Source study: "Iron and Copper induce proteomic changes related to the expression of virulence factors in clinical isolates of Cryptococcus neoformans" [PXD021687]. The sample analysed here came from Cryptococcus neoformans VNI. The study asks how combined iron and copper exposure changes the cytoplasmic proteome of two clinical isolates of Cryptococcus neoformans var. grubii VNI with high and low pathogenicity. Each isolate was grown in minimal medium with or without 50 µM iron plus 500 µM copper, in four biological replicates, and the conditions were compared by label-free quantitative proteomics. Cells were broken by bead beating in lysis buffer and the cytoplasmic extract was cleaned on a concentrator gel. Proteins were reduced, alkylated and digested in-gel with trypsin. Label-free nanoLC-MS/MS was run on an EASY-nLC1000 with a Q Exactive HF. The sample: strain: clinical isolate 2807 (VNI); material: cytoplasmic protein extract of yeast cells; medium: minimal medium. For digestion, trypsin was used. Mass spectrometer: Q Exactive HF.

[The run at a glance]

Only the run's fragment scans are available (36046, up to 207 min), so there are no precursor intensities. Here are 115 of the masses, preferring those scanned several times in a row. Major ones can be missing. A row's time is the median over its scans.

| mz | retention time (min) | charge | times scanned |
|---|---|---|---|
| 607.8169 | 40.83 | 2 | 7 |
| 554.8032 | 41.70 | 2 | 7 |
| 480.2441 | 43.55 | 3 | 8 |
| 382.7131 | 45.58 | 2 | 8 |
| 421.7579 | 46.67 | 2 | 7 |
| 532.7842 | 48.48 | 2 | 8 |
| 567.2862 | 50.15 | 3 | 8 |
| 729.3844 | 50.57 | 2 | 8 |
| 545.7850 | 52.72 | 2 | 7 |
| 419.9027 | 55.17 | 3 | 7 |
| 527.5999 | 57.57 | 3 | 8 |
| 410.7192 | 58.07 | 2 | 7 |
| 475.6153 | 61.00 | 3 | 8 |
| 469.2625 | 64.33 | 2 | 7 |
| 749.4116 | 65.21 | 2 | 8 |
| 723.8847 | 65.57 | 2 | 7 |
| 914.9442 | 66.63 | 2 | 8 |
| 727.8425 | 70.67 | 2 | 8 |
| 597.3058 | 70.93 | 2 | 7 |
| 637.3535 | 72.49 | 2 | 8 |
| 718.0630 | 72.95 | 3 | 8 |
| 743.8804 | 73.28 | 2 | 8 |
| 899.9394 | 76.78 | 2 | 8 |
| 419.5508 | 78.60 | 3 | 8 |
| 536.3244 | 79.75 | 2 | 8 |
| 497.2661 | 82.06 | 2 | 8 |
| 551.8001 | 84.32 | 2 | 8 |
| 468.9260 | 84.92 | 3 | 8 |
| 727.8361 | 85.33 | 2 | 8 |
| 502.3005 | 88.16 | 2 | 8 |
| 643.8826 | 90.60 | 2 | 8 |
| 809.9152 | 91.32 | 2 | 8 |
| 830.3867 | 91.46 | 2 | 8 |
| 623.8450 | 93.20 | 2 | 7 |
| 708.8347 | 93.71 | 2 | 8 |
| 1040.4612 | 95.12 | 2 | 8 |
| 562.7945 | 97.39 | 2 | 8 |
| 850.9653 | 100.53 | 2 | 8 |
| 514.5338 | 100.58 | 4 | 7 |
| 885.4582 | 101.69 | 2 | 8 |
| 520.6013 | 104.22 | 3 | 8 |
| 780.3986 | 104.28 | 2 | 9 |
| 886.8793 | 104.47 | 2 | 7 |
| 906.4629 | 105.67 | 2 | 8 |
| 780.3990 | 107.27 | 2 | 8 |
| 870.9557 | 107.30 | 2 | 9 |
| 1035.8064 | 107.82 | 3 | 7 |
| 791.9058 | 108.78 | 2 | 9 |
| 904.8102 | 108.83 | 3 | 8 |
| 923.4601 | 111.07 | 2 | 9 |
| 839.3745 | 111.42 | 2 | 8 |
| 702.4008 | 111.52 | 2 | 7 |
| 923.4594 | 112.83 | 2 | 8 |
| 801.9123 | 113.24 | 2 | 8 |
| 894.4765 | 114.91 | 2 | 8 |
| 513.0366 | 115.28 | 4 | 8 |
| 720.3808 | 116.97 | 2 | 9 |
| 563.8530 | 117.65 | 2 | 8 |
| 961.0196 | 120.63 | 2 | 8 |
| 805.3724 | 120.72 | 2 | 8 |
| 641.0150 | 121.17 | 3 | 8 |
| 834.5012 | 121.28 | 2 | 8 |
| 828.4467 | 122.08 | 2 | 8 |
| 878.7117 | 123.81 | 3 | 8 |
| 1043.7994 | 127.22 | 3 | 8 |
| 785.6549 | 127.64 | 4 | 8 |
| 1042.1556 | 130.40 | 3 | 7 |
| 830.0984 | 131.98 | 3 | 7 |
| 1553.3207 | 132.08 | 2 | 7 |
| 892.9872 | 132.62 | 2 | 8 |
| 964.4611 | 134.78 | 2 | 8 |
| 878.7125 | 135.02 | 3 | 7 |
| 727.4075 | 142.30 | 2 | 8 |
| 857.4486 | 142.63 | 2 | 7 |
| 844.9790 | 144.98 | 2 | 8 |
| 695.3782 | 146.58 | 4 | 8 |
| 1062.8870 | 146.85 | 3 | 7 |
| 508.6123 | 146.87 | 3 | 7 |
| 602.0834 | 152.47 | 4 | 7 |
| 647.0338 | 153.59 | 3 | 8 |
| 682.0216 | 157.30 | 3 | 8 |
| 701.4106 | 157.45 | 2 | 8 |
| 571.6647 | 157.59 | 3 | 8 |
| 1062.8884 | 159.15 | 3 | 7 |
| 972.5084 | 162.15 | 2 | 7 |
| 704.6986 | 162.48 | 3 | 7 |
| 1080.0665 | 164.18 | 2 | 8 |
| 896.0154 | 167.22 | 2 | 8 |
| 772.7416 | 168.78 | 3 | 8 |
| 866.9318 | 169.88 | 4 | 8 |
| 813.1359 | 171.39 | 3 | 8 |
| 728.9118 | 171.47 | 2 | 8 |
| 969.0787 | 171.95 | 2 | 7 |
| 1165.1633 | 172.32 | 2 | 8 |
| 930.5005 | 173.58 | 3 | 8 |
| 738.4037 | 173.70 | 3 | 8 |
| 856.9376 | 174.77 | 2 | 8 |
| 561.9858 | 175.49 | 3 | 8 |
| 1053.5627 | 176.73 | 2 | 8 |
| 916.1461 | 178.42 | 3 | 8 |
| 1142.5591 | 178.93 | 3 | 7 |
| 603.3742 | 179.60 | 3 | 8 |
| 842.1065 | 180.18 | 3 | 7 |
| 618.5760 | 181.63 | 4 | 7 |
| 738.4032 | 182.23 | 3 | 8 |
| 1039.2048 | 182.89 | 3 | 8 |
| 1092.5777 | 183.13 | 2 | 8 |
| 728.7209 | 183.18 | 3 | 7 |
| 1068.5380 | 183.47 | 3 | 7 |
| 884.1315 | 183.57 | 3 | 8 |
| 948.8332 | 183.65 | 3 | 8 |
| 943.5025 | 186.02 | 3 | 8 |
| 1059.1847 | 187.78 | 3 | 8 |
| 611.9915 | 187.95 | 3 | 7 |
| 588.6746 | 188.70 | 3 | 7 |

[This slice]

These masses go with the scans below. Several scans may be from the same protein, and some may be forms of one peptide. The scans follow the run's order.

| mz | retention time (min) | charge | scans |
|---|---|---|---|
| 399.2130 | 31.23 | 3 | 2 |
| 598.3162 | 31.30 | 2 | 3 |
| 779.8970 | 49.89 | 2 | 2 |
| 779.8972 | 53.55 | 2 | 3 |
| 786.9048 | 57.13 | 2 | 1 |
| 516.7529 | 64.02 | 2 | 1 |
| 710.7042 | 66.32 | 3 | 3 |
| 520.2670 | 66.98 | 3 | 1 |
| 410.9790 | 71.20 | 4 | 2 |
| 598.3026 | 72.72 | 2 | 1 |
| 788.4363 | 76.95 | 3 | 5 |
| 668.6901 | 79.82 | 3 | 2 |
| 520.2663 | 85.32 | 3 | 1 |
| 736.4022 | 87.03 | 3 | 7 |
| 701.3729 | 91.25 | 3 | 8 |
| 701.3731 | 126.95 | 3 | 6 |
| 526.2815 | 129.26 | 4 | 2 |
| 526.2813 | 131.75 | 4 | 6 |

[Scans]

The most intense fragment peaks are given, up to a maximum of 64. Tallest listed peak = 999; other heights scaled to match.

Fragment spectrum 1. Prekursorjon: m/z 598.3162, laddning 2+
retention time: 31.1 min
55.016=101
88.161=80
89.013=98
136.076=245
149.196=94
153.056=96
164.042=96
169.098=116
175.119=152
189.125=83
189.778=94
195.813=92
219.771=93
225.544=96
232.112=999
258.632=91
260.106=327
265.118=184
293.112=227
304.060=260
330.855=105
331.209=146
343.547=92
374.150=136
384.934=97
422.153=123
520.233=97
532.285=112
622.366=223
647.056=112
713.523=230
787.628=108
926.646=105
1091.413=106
What it could be:
  C(+57.02)VNSIYKGVR, probability 99%
What each peak is: 136.076: immonium Y, 175.119: y1, 232.112: a2, 260.106: b2, 331.209: y3, 374.150: b3, 622.366: y5

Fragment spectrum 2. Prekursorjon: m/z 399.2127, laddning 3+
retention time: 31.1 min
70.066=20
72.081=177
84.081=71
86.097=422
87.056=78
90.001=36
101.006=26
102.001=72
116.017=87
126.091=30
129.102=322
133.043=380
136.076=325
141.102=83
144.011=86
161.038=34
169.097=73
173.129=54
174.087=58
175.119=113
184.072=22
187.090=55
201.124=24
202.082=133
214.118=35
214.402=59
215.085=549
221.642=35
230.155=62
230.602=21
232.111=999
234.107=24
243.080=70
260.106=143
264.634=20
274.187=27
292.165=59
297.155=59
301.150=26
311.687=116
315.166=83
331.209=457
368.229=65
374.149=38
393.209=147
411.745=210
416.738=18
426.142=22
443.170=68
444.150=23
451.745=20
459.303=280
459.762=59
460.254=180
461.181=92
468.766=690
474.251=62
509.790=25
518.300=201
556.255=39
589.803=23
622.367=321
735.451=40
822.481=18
Same neutral mass as scan 1, in a different charge state and at about the same time. The peaks in common include scan 1's b2, b3, y1, y3 and y5.
What it could be:
  C(+57.02)VNSIYKGVR, probability 99%
What each peak is: 72.081: immonium V, 84.081: immonium K-NH3, 86.097: immonium L/I, 87.056: immonium N, 133.043: a1, 136.076: immonium Y, 173.129: internal SI-CO, 174.087: internal NS-CO, 175.119: y1, 184.072: internal NS-H2O, 201.124: internal SI, 202.082: internal NS, 214.118: internal VN, 221.642: y4-NH3++, 230.155: y4++, 232.111: a2, 260.106: b2, 274.187: y2, 292.165: internal YK, 297.155: internal NSI-H2O, 301.150: internal VNS, 311.687: y5++, 315.166: internal NSI, 331.209: y3, 368.229: y6++, 374.149: b3, 393.209: parent-H2O+++, 411.745: y7++, 443.170: b4-H2O, 444.150: b4-NH3, 459.303: y4, 459.762: y8-H2O++, 460.254: y8-NH3++, 461.181: b4, 468.766: y8++, 509.790: y9-NH3++, 518.300: y9++, 556.255: b5-H2O, 622.367: y5, 735.451: y6, 822.481: y7

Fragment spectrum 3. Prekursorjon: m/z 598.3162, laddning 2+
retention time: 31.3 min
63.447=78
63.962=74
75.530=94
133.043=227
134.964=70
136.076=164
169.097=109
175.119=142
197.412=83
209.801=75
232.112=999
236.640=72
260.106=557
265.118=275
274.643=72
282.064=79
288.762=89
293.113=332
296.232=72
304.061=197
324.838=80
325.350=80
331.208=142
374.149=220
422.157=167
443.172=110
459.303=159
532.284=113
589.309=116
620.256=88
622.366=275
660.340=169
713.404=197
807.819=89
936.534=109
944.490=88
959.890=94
The same precursor as scan 1 and at about the same time. Shared peaks include scan 1's b2, b3, y1, y3 and y5.
What it could be:
  C(+57.02)VNSIYKGVR, probability 99%
What each peak is: 133.043: a1, 136.076: immonium Y, 175.119: y1, 232.112: a2, 260.106: b2, 331.208: y3, 374.149: b3, 443.172: b4-H2O, 459.303: y4, 589.309: parent-H2O++, 622.366: y5

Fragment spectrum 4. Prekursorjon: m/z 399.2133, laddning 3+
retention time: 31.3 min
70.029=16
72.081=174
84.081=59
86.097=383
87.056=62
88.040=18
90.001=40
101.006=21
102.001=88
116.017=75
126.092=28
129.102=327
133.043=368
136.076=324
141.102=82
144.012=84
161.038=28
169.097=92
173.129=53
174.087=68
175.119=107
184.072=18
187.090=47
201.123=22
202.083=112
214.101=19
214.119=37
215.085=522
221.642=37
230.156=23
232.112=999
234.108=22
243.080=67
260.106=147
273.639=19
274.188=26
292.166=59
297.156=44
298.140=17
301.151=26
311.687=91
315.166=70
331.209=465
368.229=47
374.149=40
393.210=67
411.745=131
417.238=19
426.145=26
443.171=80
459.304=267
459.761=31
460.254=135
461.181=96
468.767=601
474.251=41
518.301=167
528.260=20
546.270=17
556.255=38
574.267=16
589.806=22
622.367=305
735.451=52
Same neutral mass as scan 1, at another charge and at about the same time. Shared peaks include scan 1's b2, b3, y1, y3 and y5.
What it could be:
  C(+57.02)VNSIYKGVR, probability 99%
What each peak is: 72.081: immonium V, 84.081: immonium K-NH3, 86.097: immonium L/I, 87.056: immonium N, 133.043: a1, 136.076: immonium Y, 173.129: internal SI-CO, 174.087: internal NS-CO, 175.119: y1, 184.072: internal NS-H2O, 201.123: internal SI, 202.083: internal NS, 214.119: internal VN, 221.642: y4-NH3++, 230.156: y4++, 232.112: a2, 260.106: b2, 274.188: y2, 292.166: internal YK, 297.156: internal NSI-H2O, 301.151: internal VNS, 311.687: y5++, 315.166: internal NSI, 331.209: y3, 368.229: y6++, 374.149: b3, 393.210: parent-H2O+++, 411.745: y7++, 443.171: b4-H2O, 459.304: y4, 459.761: y8-H2O++, 460.254: y8-NH3++, 461.181: b4, 468.767: y8++, 518.301: y9++, 546.270: a5, 556.255: b5-H2O, 574.267: b5, 622.367: y5, 735.451: y6

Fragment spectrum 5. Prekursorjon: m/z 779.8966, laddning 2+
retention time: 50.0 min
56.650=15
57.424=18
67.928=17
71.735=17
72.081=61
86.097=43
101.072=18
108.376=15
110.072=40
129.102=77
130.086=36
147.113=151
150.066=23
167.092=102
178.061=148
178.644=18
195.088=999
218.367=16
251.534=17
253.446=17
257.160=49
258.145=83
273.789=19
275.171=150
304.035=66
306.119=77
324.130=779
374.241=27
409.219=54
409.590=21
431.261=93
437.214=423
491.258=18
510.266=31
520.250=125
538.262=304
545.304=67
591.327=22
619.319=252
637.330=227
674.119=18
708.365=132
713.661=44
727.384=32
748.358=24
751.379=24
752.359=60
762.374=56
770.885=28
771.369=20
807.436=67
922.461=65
What it could be:
  GHELTVDVYNGVQK, probability 99%
What each peak is: 72.081: immonium V, 86.097: immonium L/I, 101.072: immonium Q, 110.072: immonium H, 129.102: y1-H2O, 130.086: y1-NH3, 147.113: y1, 167.092: a2, 195.088: b2, 257.160: y2-H2O, 258.145: y2-NH3, 275.171: y2, 306.119: b3-H2O, 324.130: b3, 374.241: y3, 409.219: a4, 431.261: y4, 437.214: b4, 510.266: a5, 520.250: b5-H2O, 538.262: b5, 545.304: y5, 619.319: b6-H2O, 637.330: b6, 708.365: y6, 751.379: y13++, 752.359: b7, 770.885: parent-H2O++, 807.436: y7, 922.461: y8

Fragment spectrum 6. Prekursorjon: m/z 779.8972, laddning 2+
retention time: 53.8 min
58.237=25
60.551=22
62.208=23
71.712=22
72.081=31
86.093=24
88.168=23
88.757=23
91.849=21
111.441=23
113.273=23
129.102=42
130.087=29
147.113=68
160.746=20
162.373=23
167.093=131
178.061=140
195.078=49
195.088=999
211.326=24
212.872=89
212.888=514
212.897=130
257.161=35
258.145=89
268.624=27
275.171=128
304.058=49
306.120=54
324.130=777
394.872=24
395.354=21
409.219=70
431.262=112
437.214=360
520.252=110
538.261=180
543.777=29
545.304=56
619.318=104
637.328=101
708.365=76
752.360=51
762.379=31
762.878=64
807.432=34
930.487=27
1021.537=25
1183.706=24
Same precursor as scan 5, but 4 min later. The peaks in common include that scan's b6, b7, y1, y2, y4, y5, y6 and y7.
What it could be:
  GHELTVDVYNGVQK, probability 99%
What each peak is: 72.081: immonium V, 129.102: y1-H2O, 130.087: y1-NH3, 147.113: y1, 167.093: a2, 195.088: b2, 257.161: y2-H2O, 258.145: y2-NH3, 275.171: y2, 306.120: b3-H2O, 324.130: b3, 409.219: a4, 431.262: y4, 437.214: b4, 520.252: b5-H2O, 538.261: b5, 545.304: y5, 619.318: b6-H2O, 637.328: b6, 708.365: y6, 752.360: b7, 807.432: y7, 1021.537: y9

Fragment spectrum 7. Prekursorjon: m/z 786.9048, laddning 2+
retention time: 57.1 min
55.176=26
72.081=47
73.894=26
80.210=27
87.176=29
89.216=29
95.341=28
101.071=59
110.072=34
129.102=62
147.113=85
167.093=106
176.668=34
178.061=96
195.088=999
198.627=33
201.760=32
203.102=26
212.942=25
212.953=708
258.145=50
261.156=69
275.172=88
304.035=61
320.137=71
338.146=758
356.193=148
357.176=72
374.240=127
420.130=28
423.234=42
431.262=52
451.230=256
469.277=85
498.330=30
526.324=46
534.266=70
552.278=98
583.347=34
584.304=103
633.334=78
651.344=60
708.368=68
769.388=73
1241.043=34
Relative to scan 6, the neutral mass is about 14.02 Da heavier. The peaks in common include scan 6's b2, y1, y2, y4 and y6. Moved by the same mass: that scan's b3 to 338.146, b4 to 451.230, b5 to 552.278, b6 to 651.344.
What it could be:
  GHE(+14.02)LTVDVYNGVQK, probability 90%
What each peak is: 72.081: immonium V, 101.071: immonium Q, 110.072: immonium H, 129.102: y1-H2O, 147.113: y1, 167.093: a2, 195.088: b2, 258.145: y2-NH3, 275.172: y2, 320.137: b3-H2O, 338.146: b3, 374.240: y3, 423.234: a4, 431.262: y4, 451.230: b4, 534.266: b5-H2O, 552.278: b5, 633.334: b6-H2O, 651.344: b6, 708.368: y6

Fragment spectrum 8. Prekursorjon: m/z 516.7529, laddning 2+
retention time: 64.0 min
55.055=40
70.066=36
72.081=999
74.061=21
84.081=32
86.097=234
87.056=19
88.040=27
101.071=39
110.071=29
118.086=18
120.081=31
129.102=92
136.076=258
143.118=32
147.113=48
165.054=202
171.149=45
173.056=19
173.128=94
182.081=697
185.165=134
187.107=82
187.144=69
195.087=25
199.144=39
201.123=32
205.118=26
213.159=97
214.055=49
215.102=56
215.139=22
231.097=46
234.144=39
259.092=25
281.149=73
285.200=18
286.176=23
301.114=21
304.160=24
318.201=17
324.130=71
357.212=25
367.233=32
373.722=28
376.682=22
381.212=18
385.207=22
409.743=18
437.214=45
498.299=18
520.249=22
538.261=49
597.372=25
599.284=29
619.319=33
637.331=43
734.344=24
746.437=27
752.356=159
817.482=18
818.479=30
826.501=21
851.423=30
Against scan 5, the neutral mass is about 526.29 Da lighter. Shared peaks include scan 5's b2, b3, b4, b5, b6 and b7. Shifted by that mass: that scan's y6 to 182.081 (y1 here), y7 to 281.149 (y2 here).
What it could be:
  GHELTVDVY, probability 99%
What each peak is: 72.081: immonium V, 74.061: immonium T, 86.097: immonium L/I, 88.040: immonium D, 110.071: immonium H, 136.076: immonium Y, 173.128: internal TV-CO, 182.081: y1, 187.107: internal VD-CO, 187.144: internal LT-CO, 195.087: b2, 201.123: internal TV, 215.102: internal VD, 215.139: internal LT, 281.149: y2, 324.130: b3, 376.682: b7++, 437.214: b4, 520.249: b5-H2O, 538.261: b5, 619.319: b6-H2O, 637.331: b6, 734.344: b7-H2O, 752.356: b7, 851.423: b8

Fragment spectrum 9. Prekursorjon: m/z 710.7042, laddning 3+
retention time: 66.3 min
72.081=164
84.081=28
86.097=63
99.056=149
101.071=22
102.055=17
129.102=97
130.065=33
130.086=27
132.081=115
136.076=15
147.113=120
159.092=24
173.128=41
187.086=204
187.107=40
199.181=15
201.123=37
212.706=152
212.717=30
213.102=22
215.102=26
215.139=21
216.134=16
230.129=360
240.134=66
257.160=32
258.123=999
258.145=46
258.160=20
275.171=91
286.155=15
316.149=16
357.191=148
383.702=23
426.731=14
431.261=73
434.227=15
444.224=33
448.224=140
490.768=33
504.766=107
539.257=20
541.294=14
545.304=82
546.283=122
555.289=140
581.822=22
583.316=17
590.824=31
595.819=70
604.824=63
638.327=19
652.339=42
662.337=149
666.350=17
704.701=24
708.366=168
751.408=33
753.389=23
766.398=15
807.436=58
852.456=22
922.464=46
Relative to scan 6, this peptide measures about 571.31 Da heavier. Shared peaks include scan 6's y1, y2, y4, y5, y6 and y7. Moved by the same mass: that scan's b2 to 766.398 (b7 here).
What it could be:
  AWVSKGHELTVDVYNGVQK, probability 99%
What each peak is: 72.081: immonium V, 84.081: immonium K-NH3, 86.097: immonium L/I, 101.071: immonium Q, 102.055: immonium E, 129.102: y1-H2O, 130.086: y1-NH3, 136.076: immonium Y, 147.113: y1, 159.092: immonium W, 173.128: internal TV-CO, 187.107: internal VS, 201.123: internal TV, 215.102: internal VD, 215.139: internal LT, 216.134: y4++, 230.129: a2, 257.160: y2-H2O, 258.123: b2, 258.145: y2-NH3, 258.160: internal WV-CO, 275.171: y2, 286.155: internal WV, 316.149: internal TVD, 357.191: b3, 383.702: b7++, 431.261: y4, 444.224: b4, 448.224: b8++, 504.766: b9++, 545.304: y5, 546.283: b10-H2O++, 555.289: b10++, 595.819: b11-H2O++, 604.824: b11++, 662.337: b12++, 704.701: parent-H2O+++, 708.366: y6, 766.398: b7, 807.436: y7, 922.464: y8

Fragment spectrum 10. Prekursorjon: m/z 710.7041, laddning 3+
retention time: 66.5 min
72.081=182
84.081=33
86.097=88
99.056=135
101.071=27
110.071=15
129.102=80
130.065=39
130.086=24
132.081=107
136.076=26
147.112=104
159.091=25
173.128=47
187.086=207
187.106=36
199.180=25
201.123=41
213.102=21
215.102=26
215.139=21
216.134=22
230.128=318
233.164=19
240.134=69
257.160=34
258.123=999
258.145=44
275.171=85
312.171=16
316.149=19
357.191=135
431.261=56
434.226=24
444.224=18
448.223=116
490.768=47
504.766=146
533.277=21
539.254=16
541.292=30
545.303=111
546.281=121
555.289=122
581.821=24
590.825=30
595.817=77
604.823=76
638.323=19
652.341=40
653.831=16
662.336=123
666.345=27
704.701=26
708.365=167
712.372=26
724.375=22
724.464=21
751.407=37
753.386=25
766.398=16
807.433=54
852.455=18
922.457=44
Same precursor as scan 9 and at about the same time. Recurring here: that scan's y1, y2, y4, y4++, y5, y6, y7 and y8.
What it could be:
  AWVSKGHELTVDVYNGVQK, probability 99%
What each peak is: 72.081: immonium V, 84.081: immonium K-NH3, 86.097: immonium L/I, 101.071: immonium Q, 110.071: immonium H, 129.102: y1-H2O, 130.086: y1-NH3, 136.076: immonium Y, 147.112: y1, 159.091: immonium W, 173.128: internal TV-CO, 187.106: internal VS, 201.123: internal TV, 215.102: internal VD, 215.139: internal LT, 216.134: y4++, 230.128: a2, 257.160: y2-H2O, 258.123: b2, 258.145: y2-NH3, 275.171: y2, 316.149: internal TVD, 357.191: b3, 431.261: y4, 444.224: b4, 448.223: b8++, 504.766: b9++, 545.303: y5, 546.281: b10-H2O++, 555.289: b10++, 595.817: b11-H2O++, 604.823: b11++, 662.336: b12++, 704.701: parent-H2O+++, 708.365: y6, 766.398: b7, 807.433: y7, 922.457: y8

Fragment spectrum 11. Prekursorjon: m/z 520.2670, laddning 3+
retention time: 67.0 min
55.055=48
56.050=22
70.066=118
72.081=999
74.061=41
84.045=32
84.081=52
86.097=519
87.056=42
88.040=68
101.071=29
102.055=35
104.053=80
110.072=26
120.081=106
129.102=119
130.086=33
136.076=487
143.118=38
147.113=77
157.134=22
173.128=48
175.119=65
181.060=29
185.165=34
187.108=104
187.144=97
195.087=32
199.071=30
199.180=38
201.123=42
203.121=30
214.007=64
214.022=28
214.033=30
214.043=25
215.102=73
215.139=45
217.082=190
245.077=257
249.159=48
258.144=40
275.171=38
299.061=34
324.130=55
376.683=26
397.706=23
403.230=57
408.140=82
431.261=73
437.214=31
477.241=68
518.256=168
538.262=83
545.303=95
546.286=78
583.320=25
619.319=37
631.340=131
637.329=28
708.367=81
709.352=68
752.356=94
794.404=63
Same neutral mass as scan 5, at another charge, but 17 min later. Recurring here: scan 5's b5, b6, b7, y1, y2, y4, y5 and y6.
What it could be:
  GHELTVDVYNGVQK, probability 99%
What each peak is: 72.081: immonium V, 74.061: y1++, 84.045: immonium E-H2O, 84.081: immonium K-NH3, 86.097: immonium L/I, 87.056: immonium N, 88.040: immonium D, 101.071: immonium Q, 102.055: immonium E, 110.072: immonium H, 129.102: y1-H2O, 130.086: y1-NH3, 136.076: immonium Y, 147.113: y1, 173.128: internal TV-CO, 187.108: internal VD-CO, 187.144: internal LT-CO, 195.087: b2, 201.123: internal TV, 215.102: internal VD, 215.139: internal LT, 258.144: y2-NH3, 275.171: y2, 324.130: b3, 376.683: b7++, 431.261: y4, 437.214: b4, 538.262: b5, 545.303: y5, 619.319: b6-H2O, 637.329: b6, 708.367: y6, 752.356: b7

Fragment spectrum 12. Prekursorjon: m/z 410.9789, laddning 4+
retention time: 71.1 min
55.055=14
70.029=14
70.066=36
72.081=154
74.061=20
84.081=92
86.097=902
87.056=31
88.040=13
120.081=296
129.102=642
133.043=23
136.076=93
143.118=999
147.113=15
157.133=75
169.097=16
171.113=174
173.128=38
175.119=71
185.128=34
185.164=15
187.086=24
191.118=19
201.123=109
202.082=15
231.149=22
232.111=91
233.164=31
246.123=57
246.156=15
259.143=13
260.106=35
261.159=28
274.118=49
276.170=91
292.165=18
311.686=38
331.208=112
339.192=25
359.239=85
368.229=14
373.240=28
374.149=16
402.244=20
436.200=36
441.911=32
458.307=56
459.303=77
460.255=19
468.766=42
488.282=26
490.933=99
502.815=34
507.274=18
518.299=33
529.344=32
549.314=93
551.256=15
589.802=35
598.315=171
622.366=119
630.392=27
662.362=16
Relative to scan 4, this peptide measures about 445.27 Da heavier. Shared peaks include scan 4's y1, y3, y4, y5, y5++, y6++, y8++ and y9++.
What it could be:
  GLFKC(+57.02)VNSIYKGVR, probability 99%
What each peak is: 72.081: immonium V, 84.081: immonium K-NH3, 86.097: immonium L/I, 87.056: immonium N, 120.081: immonium F, 133.043: immonium C(cam), 136.076: immonium Y, 143.118: a2, 171.113: b2, 173.128: internal SI-CO, 175.119: y1, 201.123: internal SI, 202.082: internal NS, 232.111: internal C(+57.02)V-CO, 233.164: internal LF-CO, 260.106: internal C(+57.02)V, 261.159: internal LF, 276.170: internal FK, 292.165: internal YK, 311.686: y5++, 331.208: y3, 368.229: y6++, 374.149: internal C(+57.02)VN, 436.200: internal FKC(+57.02), 441.911: y11+++, 459.303: y4, 460.255: y8-NH3++, 468.766: y8++, 490.933: y12+++, 518.299: y9++, 589.802: y10-NH3++, 598.315: y10++, 622.366: y5, 662.362: y11++
Likely interfering peptide: AISSAGITAVAIR (3+, m/z 410.58): 185.128: b2, 359.239: y3, 458.307: y4, 529.344: y5, 630.392: y6

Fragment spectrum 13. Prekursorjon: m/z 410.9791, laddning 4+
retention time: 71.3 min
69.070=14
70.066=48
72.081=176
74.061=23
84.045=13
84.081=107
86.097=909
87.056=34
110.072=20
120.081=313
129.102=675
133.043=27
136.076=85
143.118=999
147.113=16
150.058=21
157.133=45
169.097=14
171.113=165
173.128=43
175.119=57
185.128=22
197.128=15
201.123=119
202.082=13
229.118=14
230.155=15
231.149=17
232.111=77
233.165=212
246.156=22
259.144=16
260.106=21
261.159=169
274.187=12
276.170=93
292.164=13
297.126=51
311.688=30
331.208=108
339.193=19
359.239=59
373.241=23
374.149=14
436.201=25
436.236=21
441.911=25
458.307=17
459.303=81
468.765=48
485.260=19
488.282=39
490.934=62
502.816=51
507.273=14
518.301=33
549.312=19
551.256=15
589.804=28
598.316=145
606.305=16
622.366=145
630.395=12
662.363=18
The same precursor as scan 12 and at about the same time. Recurring here: scan 12's y5, y5++, y8++, y9++, y10++, y11++, y11+++ and y12+++.
What it could be:
  GLFKC(+57.02)VNSIYKGVR, probability 99%
What each peak is: 72.081: immonium V, 84.081: immonium K-NH3, 86.097: immonium L/I, 87.056: immonium N, 120.081: immonium F, 133.043: immonium C(cam), 136.076: immonium Y, 143.118: a2, 171.113: b2, 173.128: internal SI-CO, 175.119: y1, 201.123: internal SI, 202.082: internal NS, 230.155: y4++, 232.111: internal C(+57.02)V-CO, 233.165: internal LF-CO, 260.106: internal C(+57.02)V, 261.159: internal LF, 274.187: y2, 276.170: internal FK, 292.164: internal YK, 311.688: y5++, 331.208: y3, 374.149: internal C(+57.02)VN, 436.201: internal FKC(+57.02), 441.911: y11+++, 459.303: y4, 468.765: y8++, 490.934: y12+++, 518.301: y9++, 589.804: y10-NH3++, 598.316: y10++, 606.305: b5, 622.366: y5, 662.363: y11++

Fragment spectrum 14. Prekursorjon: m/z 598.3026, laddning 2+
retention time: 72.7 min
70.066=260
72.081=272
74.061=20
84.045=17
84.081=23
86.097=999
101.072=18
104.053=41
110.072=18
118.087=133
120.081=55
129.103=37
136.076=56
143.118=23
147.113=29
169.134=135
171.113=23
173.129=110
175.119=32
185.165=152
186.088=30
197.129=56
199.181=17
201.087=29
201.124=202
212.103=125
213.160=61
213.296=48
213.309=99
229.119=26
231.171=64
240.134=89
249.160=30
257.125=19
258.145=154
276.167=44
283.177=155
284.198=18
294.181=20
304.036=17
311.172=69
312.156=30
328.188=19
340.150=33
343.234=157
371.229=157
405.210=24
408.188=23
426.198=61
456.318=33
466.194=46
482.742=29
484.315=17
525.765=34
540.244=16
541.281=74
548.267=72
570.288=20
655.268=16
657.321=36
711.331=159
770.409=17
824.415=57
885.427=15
What it could be:
  GGPVDISHSDLV, probability 99%
What each peak is: 70.066: immonium P, 72.081: immonium V, 86.097: immonium L/I, 110.072: immonium H, 118.087: y1, 169.134: internal PV-CO, 173.129: internal IS-CO, 197.129: internal PV, 201.124: internal IS, 212.103: b3, 213.160: y2-H2O, 229.119: internal DI, 231.171: y2, 283.177: a4, 311.172: b4, 312.156: internal PVD, 328.188: y3-H2O, 408.188: b5-H2O, 426.198: b5, 541.281: y10++, 570.288: y5, 657.321: y6, 770.409: y7, 885.427: y8

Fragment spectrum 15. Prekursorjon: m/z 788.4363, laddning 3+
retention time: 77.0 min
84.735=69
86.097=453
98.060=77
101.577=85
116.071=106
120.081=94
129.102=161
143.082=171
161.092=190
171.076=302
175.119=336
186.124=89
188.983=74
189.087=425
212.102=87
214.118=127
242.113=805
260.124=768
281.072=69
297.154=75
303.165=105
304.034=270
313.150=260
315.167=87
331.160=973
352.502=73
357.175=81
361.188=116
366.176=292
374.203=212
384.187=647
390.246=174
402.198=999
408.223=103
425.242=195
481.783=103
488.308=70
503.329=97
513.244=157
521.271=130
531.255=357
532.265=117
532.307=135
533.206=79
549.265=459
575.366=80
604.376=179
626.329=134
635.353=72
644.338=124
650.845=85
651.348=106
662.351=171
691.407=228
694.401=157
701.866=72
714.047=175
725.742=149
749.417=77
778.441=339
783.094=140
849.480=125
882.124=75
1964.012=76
What it could be:
  STAAAFLEGKPNITLASSTISKR, probability 99%
What each peak is: 86.097: immonium L/I, 120.081: immonium F, 143.082: internal AA, 161.092: a2, 171.076: b2-H2O, 175.119: y1, 186.124: internal GK, 189.087: b2, 212.102: internal PN, 214.118: internal AAA, 242.113: b3-H2O, 260.124: b3, 297.154: internal EGK-H2O, 303.165: a4, 313.150: b4-H2O, 315.167: internal EGK, 331.160: b4, 361.188: internal AAAF, 374.203: a5, 384.187: b5-H2O, 390.246: y3, 402.198: b5, 425.242: y8++, 481.783: y9++, 503.329: y4, 521.271: a6, 531.255: b6-H2O, 532.307: y10++, 549.265: b6, 604.376: y5, 644.338: b7-H2O, 650.845: b13++, 651.348: b13++ iso1, 662.351: b7, 691.407: y6, 694.401: y13++, 725.742: y21+++, 778.441: y7, 849.480: y8

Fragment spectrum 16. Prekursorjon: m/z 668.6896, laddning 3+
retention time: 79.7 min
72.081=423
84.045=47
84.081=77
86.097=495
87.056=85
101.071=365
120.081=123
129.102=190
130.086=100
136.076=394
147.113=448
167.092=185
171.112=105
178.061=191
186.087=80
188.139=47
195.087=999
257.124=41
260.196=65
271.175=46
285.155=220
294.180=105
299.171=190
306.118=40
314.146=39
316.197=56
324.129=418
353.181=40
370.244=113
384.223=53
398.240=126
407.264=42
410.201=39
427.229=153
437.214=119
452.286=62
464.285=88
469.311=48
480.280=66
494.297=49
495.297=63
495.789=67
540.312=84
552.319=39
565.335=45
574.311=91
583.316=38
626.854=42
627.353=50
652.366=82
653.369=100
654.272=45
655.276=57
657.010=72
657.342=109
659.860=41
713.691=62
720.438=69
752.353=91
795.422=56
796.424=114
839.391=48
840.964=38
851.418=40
Compared with scan 6, this peptide measures about 445.27 Da heavier. Shared peaks include scan 6's b2, b3, b4, b7 and y1. Moved by the same mass: that scan's y2 to 720.438 (y6 here).
What it could be:
  GHELTVDVYNGVQKGLFK, probability 99%
What each peak is: 72.081: immonium V, 84.045: immonium E-H2O, 84.081: immonium K-NH3, 86.097: immonium L/I, 87.056: immonium N, 101.071: immonium Q, 120.081: immonium F, 129.102: y1-H2O, 130.086: y1-NH3, 136.076: immonium Y, 147.113: y1, 167.092: a2, 171.112: internal GL, 195.087: b2, 285.155: internal GVQ, 294.180: y2, 306.118: b3-H2O, 324.129: b3, 407.264: y3, 437.214: b4, 464.285: y4, 495.789: y9++, 626.854: y11++, 627.353: y11++ iso1, 720.438: y6, 752.353: b7, 840.964: y15++, 851.418: b8

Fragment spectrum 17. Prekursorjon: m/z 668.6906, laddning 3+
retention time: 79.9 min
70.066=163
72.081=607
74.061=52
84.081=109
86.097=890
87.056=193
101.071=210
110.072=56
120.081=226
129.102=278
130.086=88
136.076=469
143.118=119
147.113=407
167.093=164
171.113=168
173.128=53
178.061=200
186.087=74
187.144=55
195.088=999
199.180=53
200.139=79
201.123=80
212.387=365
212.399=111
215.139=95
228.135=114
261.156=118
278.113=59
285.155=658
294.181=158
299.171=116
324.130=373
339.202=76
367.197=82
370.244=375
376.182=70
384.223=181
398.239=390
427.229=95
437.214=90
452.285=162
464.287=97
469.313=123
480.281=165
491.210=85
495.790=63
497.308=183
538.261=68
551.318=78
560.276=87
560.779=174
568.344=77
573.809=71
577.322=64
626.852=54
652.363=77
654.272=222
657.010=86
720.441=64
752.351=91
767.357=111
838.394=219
Same precursor as scan 16 and at about the same time. Shared peaks include that scan's b4, b7, y1, y2, y4, y6, y9++ and y11++.
What it could be:
  GHELTVDVYNGVQKGLFK, probability 99%
What each peak is: 72.081: immonium V, 74.061: y1++, 84.081: immonium K-NH3, 86.097: immonium L/I, 87.056: immonium N, 101.071: immonium Q, 110.072: immonium H, 120.081: immonium F, 129.102: y1-H2O, 130.086: y1-NH3, 136.076: immonium Y, 147.113: y1, 167.093: a2, 173.128: internal TV-CO, 187.144: internal LT-CO, 195.088: b2, 200.139: internal VQ-CO, 201.123: internal TV, 215.139: internal LT, 228.135: internal VQ, 278.113: internal YN, 294.181: y2, 324.130: b3, 437.214: b4, 464.287: y4, 495.790: y9++, 538.261: b5, 577.322: y10++, 626.852: y11++, 720.441: y6, 752.351: b7
Likely interfering peptide: LGNLVAIYDDNK (2+, m/z 667.85): 171.113: b2, 261.156: y2, 285.155: b3, 376.182: y3, 398.239: b4, 491.210: y4, 497.308: b5, 568.344: b6, 654.272: y5, 767.357: y6, 838.394: y7

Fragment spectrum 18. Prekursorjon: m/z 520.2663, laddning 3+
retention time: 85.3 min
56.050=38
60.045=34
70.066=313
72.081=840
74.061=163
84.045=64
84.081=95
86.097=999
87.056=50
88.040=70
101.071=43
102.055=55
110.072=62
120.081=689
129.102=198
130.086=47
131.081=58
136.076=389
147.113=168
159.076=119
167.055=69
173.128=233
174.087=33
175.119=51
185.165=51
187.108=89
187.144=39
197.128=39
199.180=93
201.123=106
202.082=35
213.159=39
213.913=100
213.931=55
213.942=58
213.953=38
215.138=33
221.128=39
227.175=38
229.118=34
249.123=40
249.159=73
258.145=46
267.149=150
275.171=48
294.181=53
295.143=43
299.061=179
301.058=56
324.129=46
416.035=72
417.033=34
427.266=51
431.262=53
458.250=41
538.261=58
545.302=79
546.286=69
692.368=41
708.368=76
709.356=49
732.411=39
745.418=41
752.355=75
The same neutral mass as scan 5, at another charge, but 35 min later. Recurring here: that scan's b3, b5, b7, y1, y2, y4, y5 and y6.
What it could be:
  GHELTVDVYNGVQK, probability 99%
What each peak is: 72.081: immonium V, 74.061: y1++, 84.045: immonium E-H2O, 84.081: immonium K-NH3, 86.097: immonium L/I, 87.056: immonium N, 88.040: immonium D, 101.071: immonium Q, 102.055: immonium E, 110.072: immonium H, 129.102: y1-H2O, 130.086: y1-NH3, 136.076: immonium Y, 147.113: y1, 173.128: internal TV-CO, 187.144: internal LT-CO, 197.128: internal LT-H2O, 201.123: internal TV, 215.138: internal LT, 258.145: y2-NH3, 275.171: y2, 324.129: b3, 431.262: y4, 538.261: b5, 545.302: y5, 708.368: y6, 752.355: b7

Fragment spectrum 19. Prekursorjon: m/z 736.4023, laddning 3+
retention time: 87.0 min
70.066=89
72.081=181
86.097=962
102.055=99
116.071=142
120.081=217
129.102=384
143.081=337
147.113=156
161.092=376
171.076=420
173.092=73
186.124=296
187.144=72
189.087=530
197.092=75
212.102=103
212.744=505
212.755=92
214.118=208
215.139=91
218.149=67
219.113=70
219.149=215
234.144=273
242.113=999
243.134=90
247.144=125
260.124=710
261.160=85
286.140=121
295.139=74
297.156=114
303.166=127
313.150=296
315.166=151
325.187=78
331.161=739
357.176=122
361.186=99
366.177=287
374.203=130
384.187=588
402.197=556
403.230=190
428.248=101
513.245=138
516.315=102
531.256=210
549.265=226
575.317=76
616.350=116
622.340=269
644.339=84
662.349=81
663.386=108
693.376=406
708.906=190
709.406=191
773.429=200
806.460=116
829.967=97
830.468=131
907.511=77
Compared with scan 15, this peptide measures about 156.10 Da lighter. The peaks in common include that scan's b2, b3, b4, b5, b6 and b7. Moved by the same mass, divided by the ion's charge: scan 15's y3 to 234.144 (y2 here), y7 to 622.340 (y6 here), y8 to 693.376 (y7 here), y13++ to 616.350 (y12++ here).
What it could be:
  STAAAFLEGKPNITLASSTISK, probability 99%
What each peak is: 70.066: immonium P, 86.097: immonium L/I, 102.055: immonium E, 120.081: immonium F, 129.102: y1-H2O, 143.081: internal AA, 147.113: y1, 161.092: a2, 171.076: b2-H2O, 173.092: internal TA, 186.124: internal GK, 187.144: internal IT-CO, 189.087: b2, 212.102: internal PN, 214.118: internal AAA, 215.139: internal IT, 219.113: internal AF, 234.144: y2, 242.113: b3-H2O, 243.134: internal LE, 260.124: b3, 261.160: internal FL, 297.156: internal EGK-H2O, 303.166: a4, 313.150: b4-H2O, 315.166: internal EGK, 325.187: internal PNI, 331.161: b4, 361.186: internal AAAF, 374.203: a5, 384.187: b5-H2O, 402.197: b5, 403.230: internal AAFL, 428.248: internal LEGK, 531.256: b6-H2O, 549.265: b6, 616.350: y12++, 622.340: y6, 644.339: b7-H2O, 662.349: b7, 693.376: y7, 708.906: y14++, 709.406: y14++ iso1, 773.429: y15++, 806.460: y8, 829.967: y16++, 830.468: y16++ iso1, 907.511: y9

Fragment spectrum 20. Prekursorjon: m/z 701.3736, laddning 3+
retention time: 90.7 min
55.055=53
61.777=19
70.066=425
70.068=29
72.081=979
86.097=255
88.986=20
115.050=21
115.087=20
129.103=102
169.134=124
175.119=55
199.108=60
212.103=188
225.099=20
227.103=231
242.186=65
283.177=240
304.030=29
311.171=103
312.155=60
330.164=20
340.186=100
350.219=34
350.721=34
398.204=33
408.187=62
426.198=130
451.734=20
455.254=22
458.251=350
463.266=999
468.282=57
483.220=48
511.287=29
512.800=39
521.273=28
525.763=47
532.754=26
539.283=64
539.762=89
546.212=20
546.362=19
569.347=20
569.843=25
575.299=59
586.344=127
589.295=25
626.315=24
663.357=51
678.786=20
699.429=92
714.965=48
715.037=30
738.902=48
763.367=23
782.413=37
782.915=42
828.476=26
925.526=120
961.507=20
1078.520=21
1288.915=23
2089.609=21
Compared with scan 14, the neutral mass is about 906.51 Da heavier. Recurring here: scan 14's b3, b4 and b5.
What it could be:
  GGPVDISHSDLVPELKPWR, probability 99%
What each peak is: 70.066: immonium P, 72.081: immonium V, 86.097: immonium L/I, 115.050: b2, 175.119: y1, 199.108: internal PE-CO, 212.103: b3, 225.099: internal SH, 227.103: internal PE, 242.186: internal LK, 283.177: a4, 311.171: b4, 312.155: internal PVD, 340.186: internal PEL, 350.219: y5++, 398.204: a5, 408.187: b5-H2O, 426.198: b5, 458.251: y3, 463.266: y7++, 468.282: internal PELK, 483.220: b10++, 511.287: a6, 512.800: y8++, 521.273: b6-H2O, 539.283: b6, 539.762: b11++, 569.347: y9++, 586.344: y4, 589.295: b12++, 626.315: b7, 663.357: y17+++, 699.429: y5, 738.902: y12++, 763.367: b8, 782.413: y13++, 782.915: y13++ iso1, 828.476: y6, 925.526: y7, 1078.520: b11

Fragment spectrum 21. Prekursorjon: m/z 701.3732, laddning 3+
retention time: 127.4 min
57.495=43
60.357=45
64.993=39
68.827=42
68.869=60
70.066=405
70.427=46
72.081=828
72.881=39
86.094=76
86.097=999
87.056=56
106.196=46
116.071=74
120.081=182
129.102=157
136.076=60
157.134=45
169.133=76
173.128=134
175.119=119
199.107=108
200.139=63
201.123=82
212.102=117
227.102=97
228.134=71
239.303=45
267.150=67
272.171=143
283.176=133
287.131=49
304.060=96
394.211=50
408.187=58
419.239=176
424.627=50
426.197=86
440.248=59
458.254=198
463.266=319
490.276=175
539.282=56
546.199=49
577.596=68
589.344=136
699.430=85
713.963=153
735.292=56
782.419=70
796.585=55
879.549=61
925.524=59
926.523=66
Same precursor as scan 20, but 37 min later. Shared peaks include that scan's b5, b6, y1, y3, y5, y7, y7++ and y13++.
What it could be:
  GGPVDISHSDLVPELKPWR, probability 90%
What each peak is: 70.066: immonium P, 72.081: immonium V, 86.097: immonium L/I, 87.056: a2, 173.128: internal IS-CO, 175.119: y1, 199.107: internal PE-CO, 201.123: internal IS, 212.102: b3, 227.102: internal PE, 408.187: b5-H2O, 426.197: b5, 458.254: y3, 463.266: y7++, 539.282: b6, 699.430: y5, 782.419: y13++, 925.524: y7, 926.523: y7 iso1

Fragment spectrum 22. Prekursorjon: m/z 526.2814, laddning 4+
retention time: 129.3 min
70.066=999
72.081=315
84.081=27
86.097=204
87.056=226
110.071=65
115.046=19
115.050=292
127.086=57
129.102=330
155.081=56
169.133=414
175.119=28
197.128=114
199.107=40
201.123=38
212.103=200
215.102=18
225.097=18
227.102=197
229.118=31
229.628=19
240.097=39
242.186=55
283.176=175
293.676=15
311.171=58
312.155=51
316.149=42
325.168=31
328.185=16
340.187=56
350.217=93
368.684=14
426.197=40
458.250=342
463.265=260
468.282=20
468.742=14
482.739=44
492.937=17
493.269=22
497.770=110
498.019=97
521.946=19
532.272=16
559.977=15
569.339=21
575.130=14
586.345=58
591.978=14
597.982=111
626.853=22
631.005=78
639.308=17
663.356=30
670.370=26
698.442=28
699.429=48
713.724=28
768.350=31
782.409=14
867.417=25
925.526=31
The same neutral mass as scan 21, in a different charge state, but 2 min later. Recurring here: that scan's b3, b5, y1, y3, y5, y7, y7++ and y13++.
What it could be:
  GGPVDISHSDLVPELKPWR, probability 99%
What each peak is: 70.066: immonium P, 72.081: immonium V, 84.081: immonium K-NH3, 86.097: immonium L/I, 87.056: a2, 110.071: immonium H, 115.050: b2, 127.086: internal GP-CO, 155.081: internal GP, 169.133: internal PV-CO, 175.119: y1, 197.128: internal PV, 199.107: internal PE-CO, 201.123: internal IS, 212.103: b3, 215.102: internal VD, 225.097: internal SH, 227.102: internal PE, 229.118: internal DI, 229.628: y3++, 242.186: internal LK, 283.176: a4, 293.676: y4++, 311.171: b4, 312.155: internal PVD, 316.149: internal DIS, 328.185: internal VDI, 340.187: internal PEL, 350.217: y5++, 426.197: b5, 458.250: y3, 463.265: y7++, 468.282: internal PELK, 492.937: y12+++, 493.269: y12+++ iso1, 497.770: y17++++, 498.019: y17++++ iso1, 521.946: y13+++, 569.339: y9++, 586.345: y4, 597.982: y15+++, 626.853: y10++, 631.005: y16+++, 663.356: y17+++, 670.370: y11++, 699.429: y5, 782.409: y13++, 925.526: y7

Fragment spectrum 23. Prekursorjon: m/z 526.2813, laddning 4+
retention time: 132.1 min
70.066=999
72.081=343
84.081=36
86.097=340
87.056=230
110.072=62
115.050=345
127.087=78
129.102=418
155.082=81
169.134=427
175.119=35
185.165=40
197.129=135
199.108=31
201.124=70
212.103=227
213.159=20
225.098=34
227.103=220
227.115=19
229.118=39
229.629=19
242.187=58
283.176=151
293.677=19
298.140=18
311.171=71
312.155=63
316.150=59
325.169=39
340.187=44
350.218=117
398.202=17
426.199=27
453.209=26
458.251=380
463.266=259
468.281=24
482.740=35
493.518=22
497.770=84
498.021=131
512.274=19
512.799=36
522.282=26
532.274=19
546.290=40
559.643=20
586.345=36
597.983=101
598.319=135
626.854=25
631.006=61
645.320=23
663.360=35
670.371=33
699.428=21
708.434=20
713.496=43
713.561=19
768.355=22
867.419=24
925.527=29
Same precursor as scan 22, but 3 min later. Shared peaks include that scan's y7, y7++, y10++, y11++, y15+++, y16+++, y17+++ and y17++++.
What it could be:
  GGPVDISHSDLVPELKPWR, probability 99%
What each peak is: 70.066: immonium P, 72.081: immonium V, 84.081: immonium K-NH3, 86.097: immonium L/I, 87.056: a2, 110.072: immonium H, 115.050: b2, 127.087: internal GP-CO, 155.082: internal GP, 169.134: internal PV-CO, 175.119: y1, 185.165: internal LV-CO, 197.129: internal PV, 199.108: internal PE-CO, 201.124: internal IS, 212.103: b3, 213.159: internal LV, 225.098: internal SH, 227.103: internal PE, 229.118: internal DI, 229.629: y3++, 242.187: internal LK, 283.176: a4, 293.677: y4++, 298.140: internal DIS-H2O, 311.171: b4, 312.155: internal PVD, 316.150: internal DIS, 340.187: internal PEL, 350.218: y5++, 398.202: a5, 426.199: b5, 453.209: internal DISH, 458.251: y3, 463.266: y7++, 468.281: internal PELK, 497.770: y17++++, 498.021: y17++++ iso1, 512.274: internal PVDIS, 512.799: y8++, 559.643: y14+++, 586.345: y4, 597.983: y15+++, 598.319: y15+++ iso1, 626.854: y10++, 631.006: y16+++, 663.360: y17+++, 670.371: y11++, 699.428: y5, 925.527: y7

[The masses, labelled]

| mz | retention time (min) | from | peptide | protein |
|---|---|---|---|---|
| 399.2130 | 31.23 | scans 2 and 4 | C(+57.02)VNSIYKGVR | Glucose-methanol-choline oxidoreductase (J9VS38) |
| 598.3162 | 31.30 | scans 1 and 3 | C(+57.02)VNSIYKGVR | Glucose-methanol-choline oxidoreductase (J9VS38) |
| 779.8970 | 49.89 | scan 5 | GHELTVDVYNGVQK | Glucose-methanol-choline oxidoreductase (J9VS38) |
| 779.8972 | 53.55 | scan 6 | GHELTVDVYNGVQK | Glucose-methanol-choline oxidoreductase (J9VS38) |
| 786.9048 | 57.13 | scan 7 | GHE(+14.02)LTVDVYNGVQK | Glucose-methanol-choline oxidoreductase (J9VS38) |
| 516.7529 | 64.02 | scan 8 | GHELTVDVY | Glucose-methanol-choline oxidoreductase (J9VS38) |
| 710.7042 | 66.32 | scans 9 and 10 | AWVSKGHELTVDVYNGVQK | Glucose-methanol-choline oxidoreductase (J9VS38) |
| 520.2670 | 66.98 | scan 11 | GHELTVDVYNGVQK | Glucose-methanol-choline oxidoreductase (J9VS38) |
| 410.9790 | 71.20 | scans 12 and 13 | GLFKC(+57.02)VNSIYKGVR | Glucose-methanol-choline oxidoreductase (J9VS38) |
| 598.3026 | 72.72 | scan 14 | GGPVDISHSDLV | Glucose-methanol-choline oxidoreductase (J9VS38) |
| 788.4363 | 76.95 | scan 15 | STAAAFLEGKPNITLASSTISKR | Glucose-methanol-choline oxidoreductase (J9VS38) |
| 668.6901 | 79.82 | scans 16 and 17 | GHELTVDVYNGVQKGLFK | Glucose-methanol-choline oxidoreductase (J9VS38) |
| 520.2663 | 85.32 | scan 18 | GHELTVDVYNGVQK | Glucose-methanol-choline oxidoreductase (J9VS38) |
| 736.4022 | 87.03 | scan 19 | STAAAFLEGKPNITLASSTISK | Glucose-methanol-choline oxidoreductase (J9VS38) |
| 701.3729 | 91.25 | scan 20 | GGPVDISHSDLVPELKPWR | Glucose-methanol-choline oxidoreductase (J9VS38) |
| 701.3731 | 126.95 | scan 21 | GGPVDISHSDLVPELKPWR | Glucose-methanol-choline oxidoreductase (J9VS38) |
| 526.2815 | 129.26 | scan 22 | GGPVDISHSDLVPELKPWR | Glucose-methanol-choline oxidoreductase (J9VS38) |
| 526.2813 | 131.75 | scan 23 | GGPVDISHSDLVPELKPWR | Glucose-methanol-choline oxidoreductase (J9VS38) |

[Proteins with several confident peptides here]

- Scans 1, 2, 3, 4, 5, 6, 7, 8, 9, 10, 11, 12, 13, 14, 15, 16, 17, 18, 19, 20, 21, 22 and 23: 10 peptides of Glucose-methanol-choline oxidoreductase (CNAG_05258, J9VS38). These scans cover residues 161-179 and 185-240 of its 588 residues.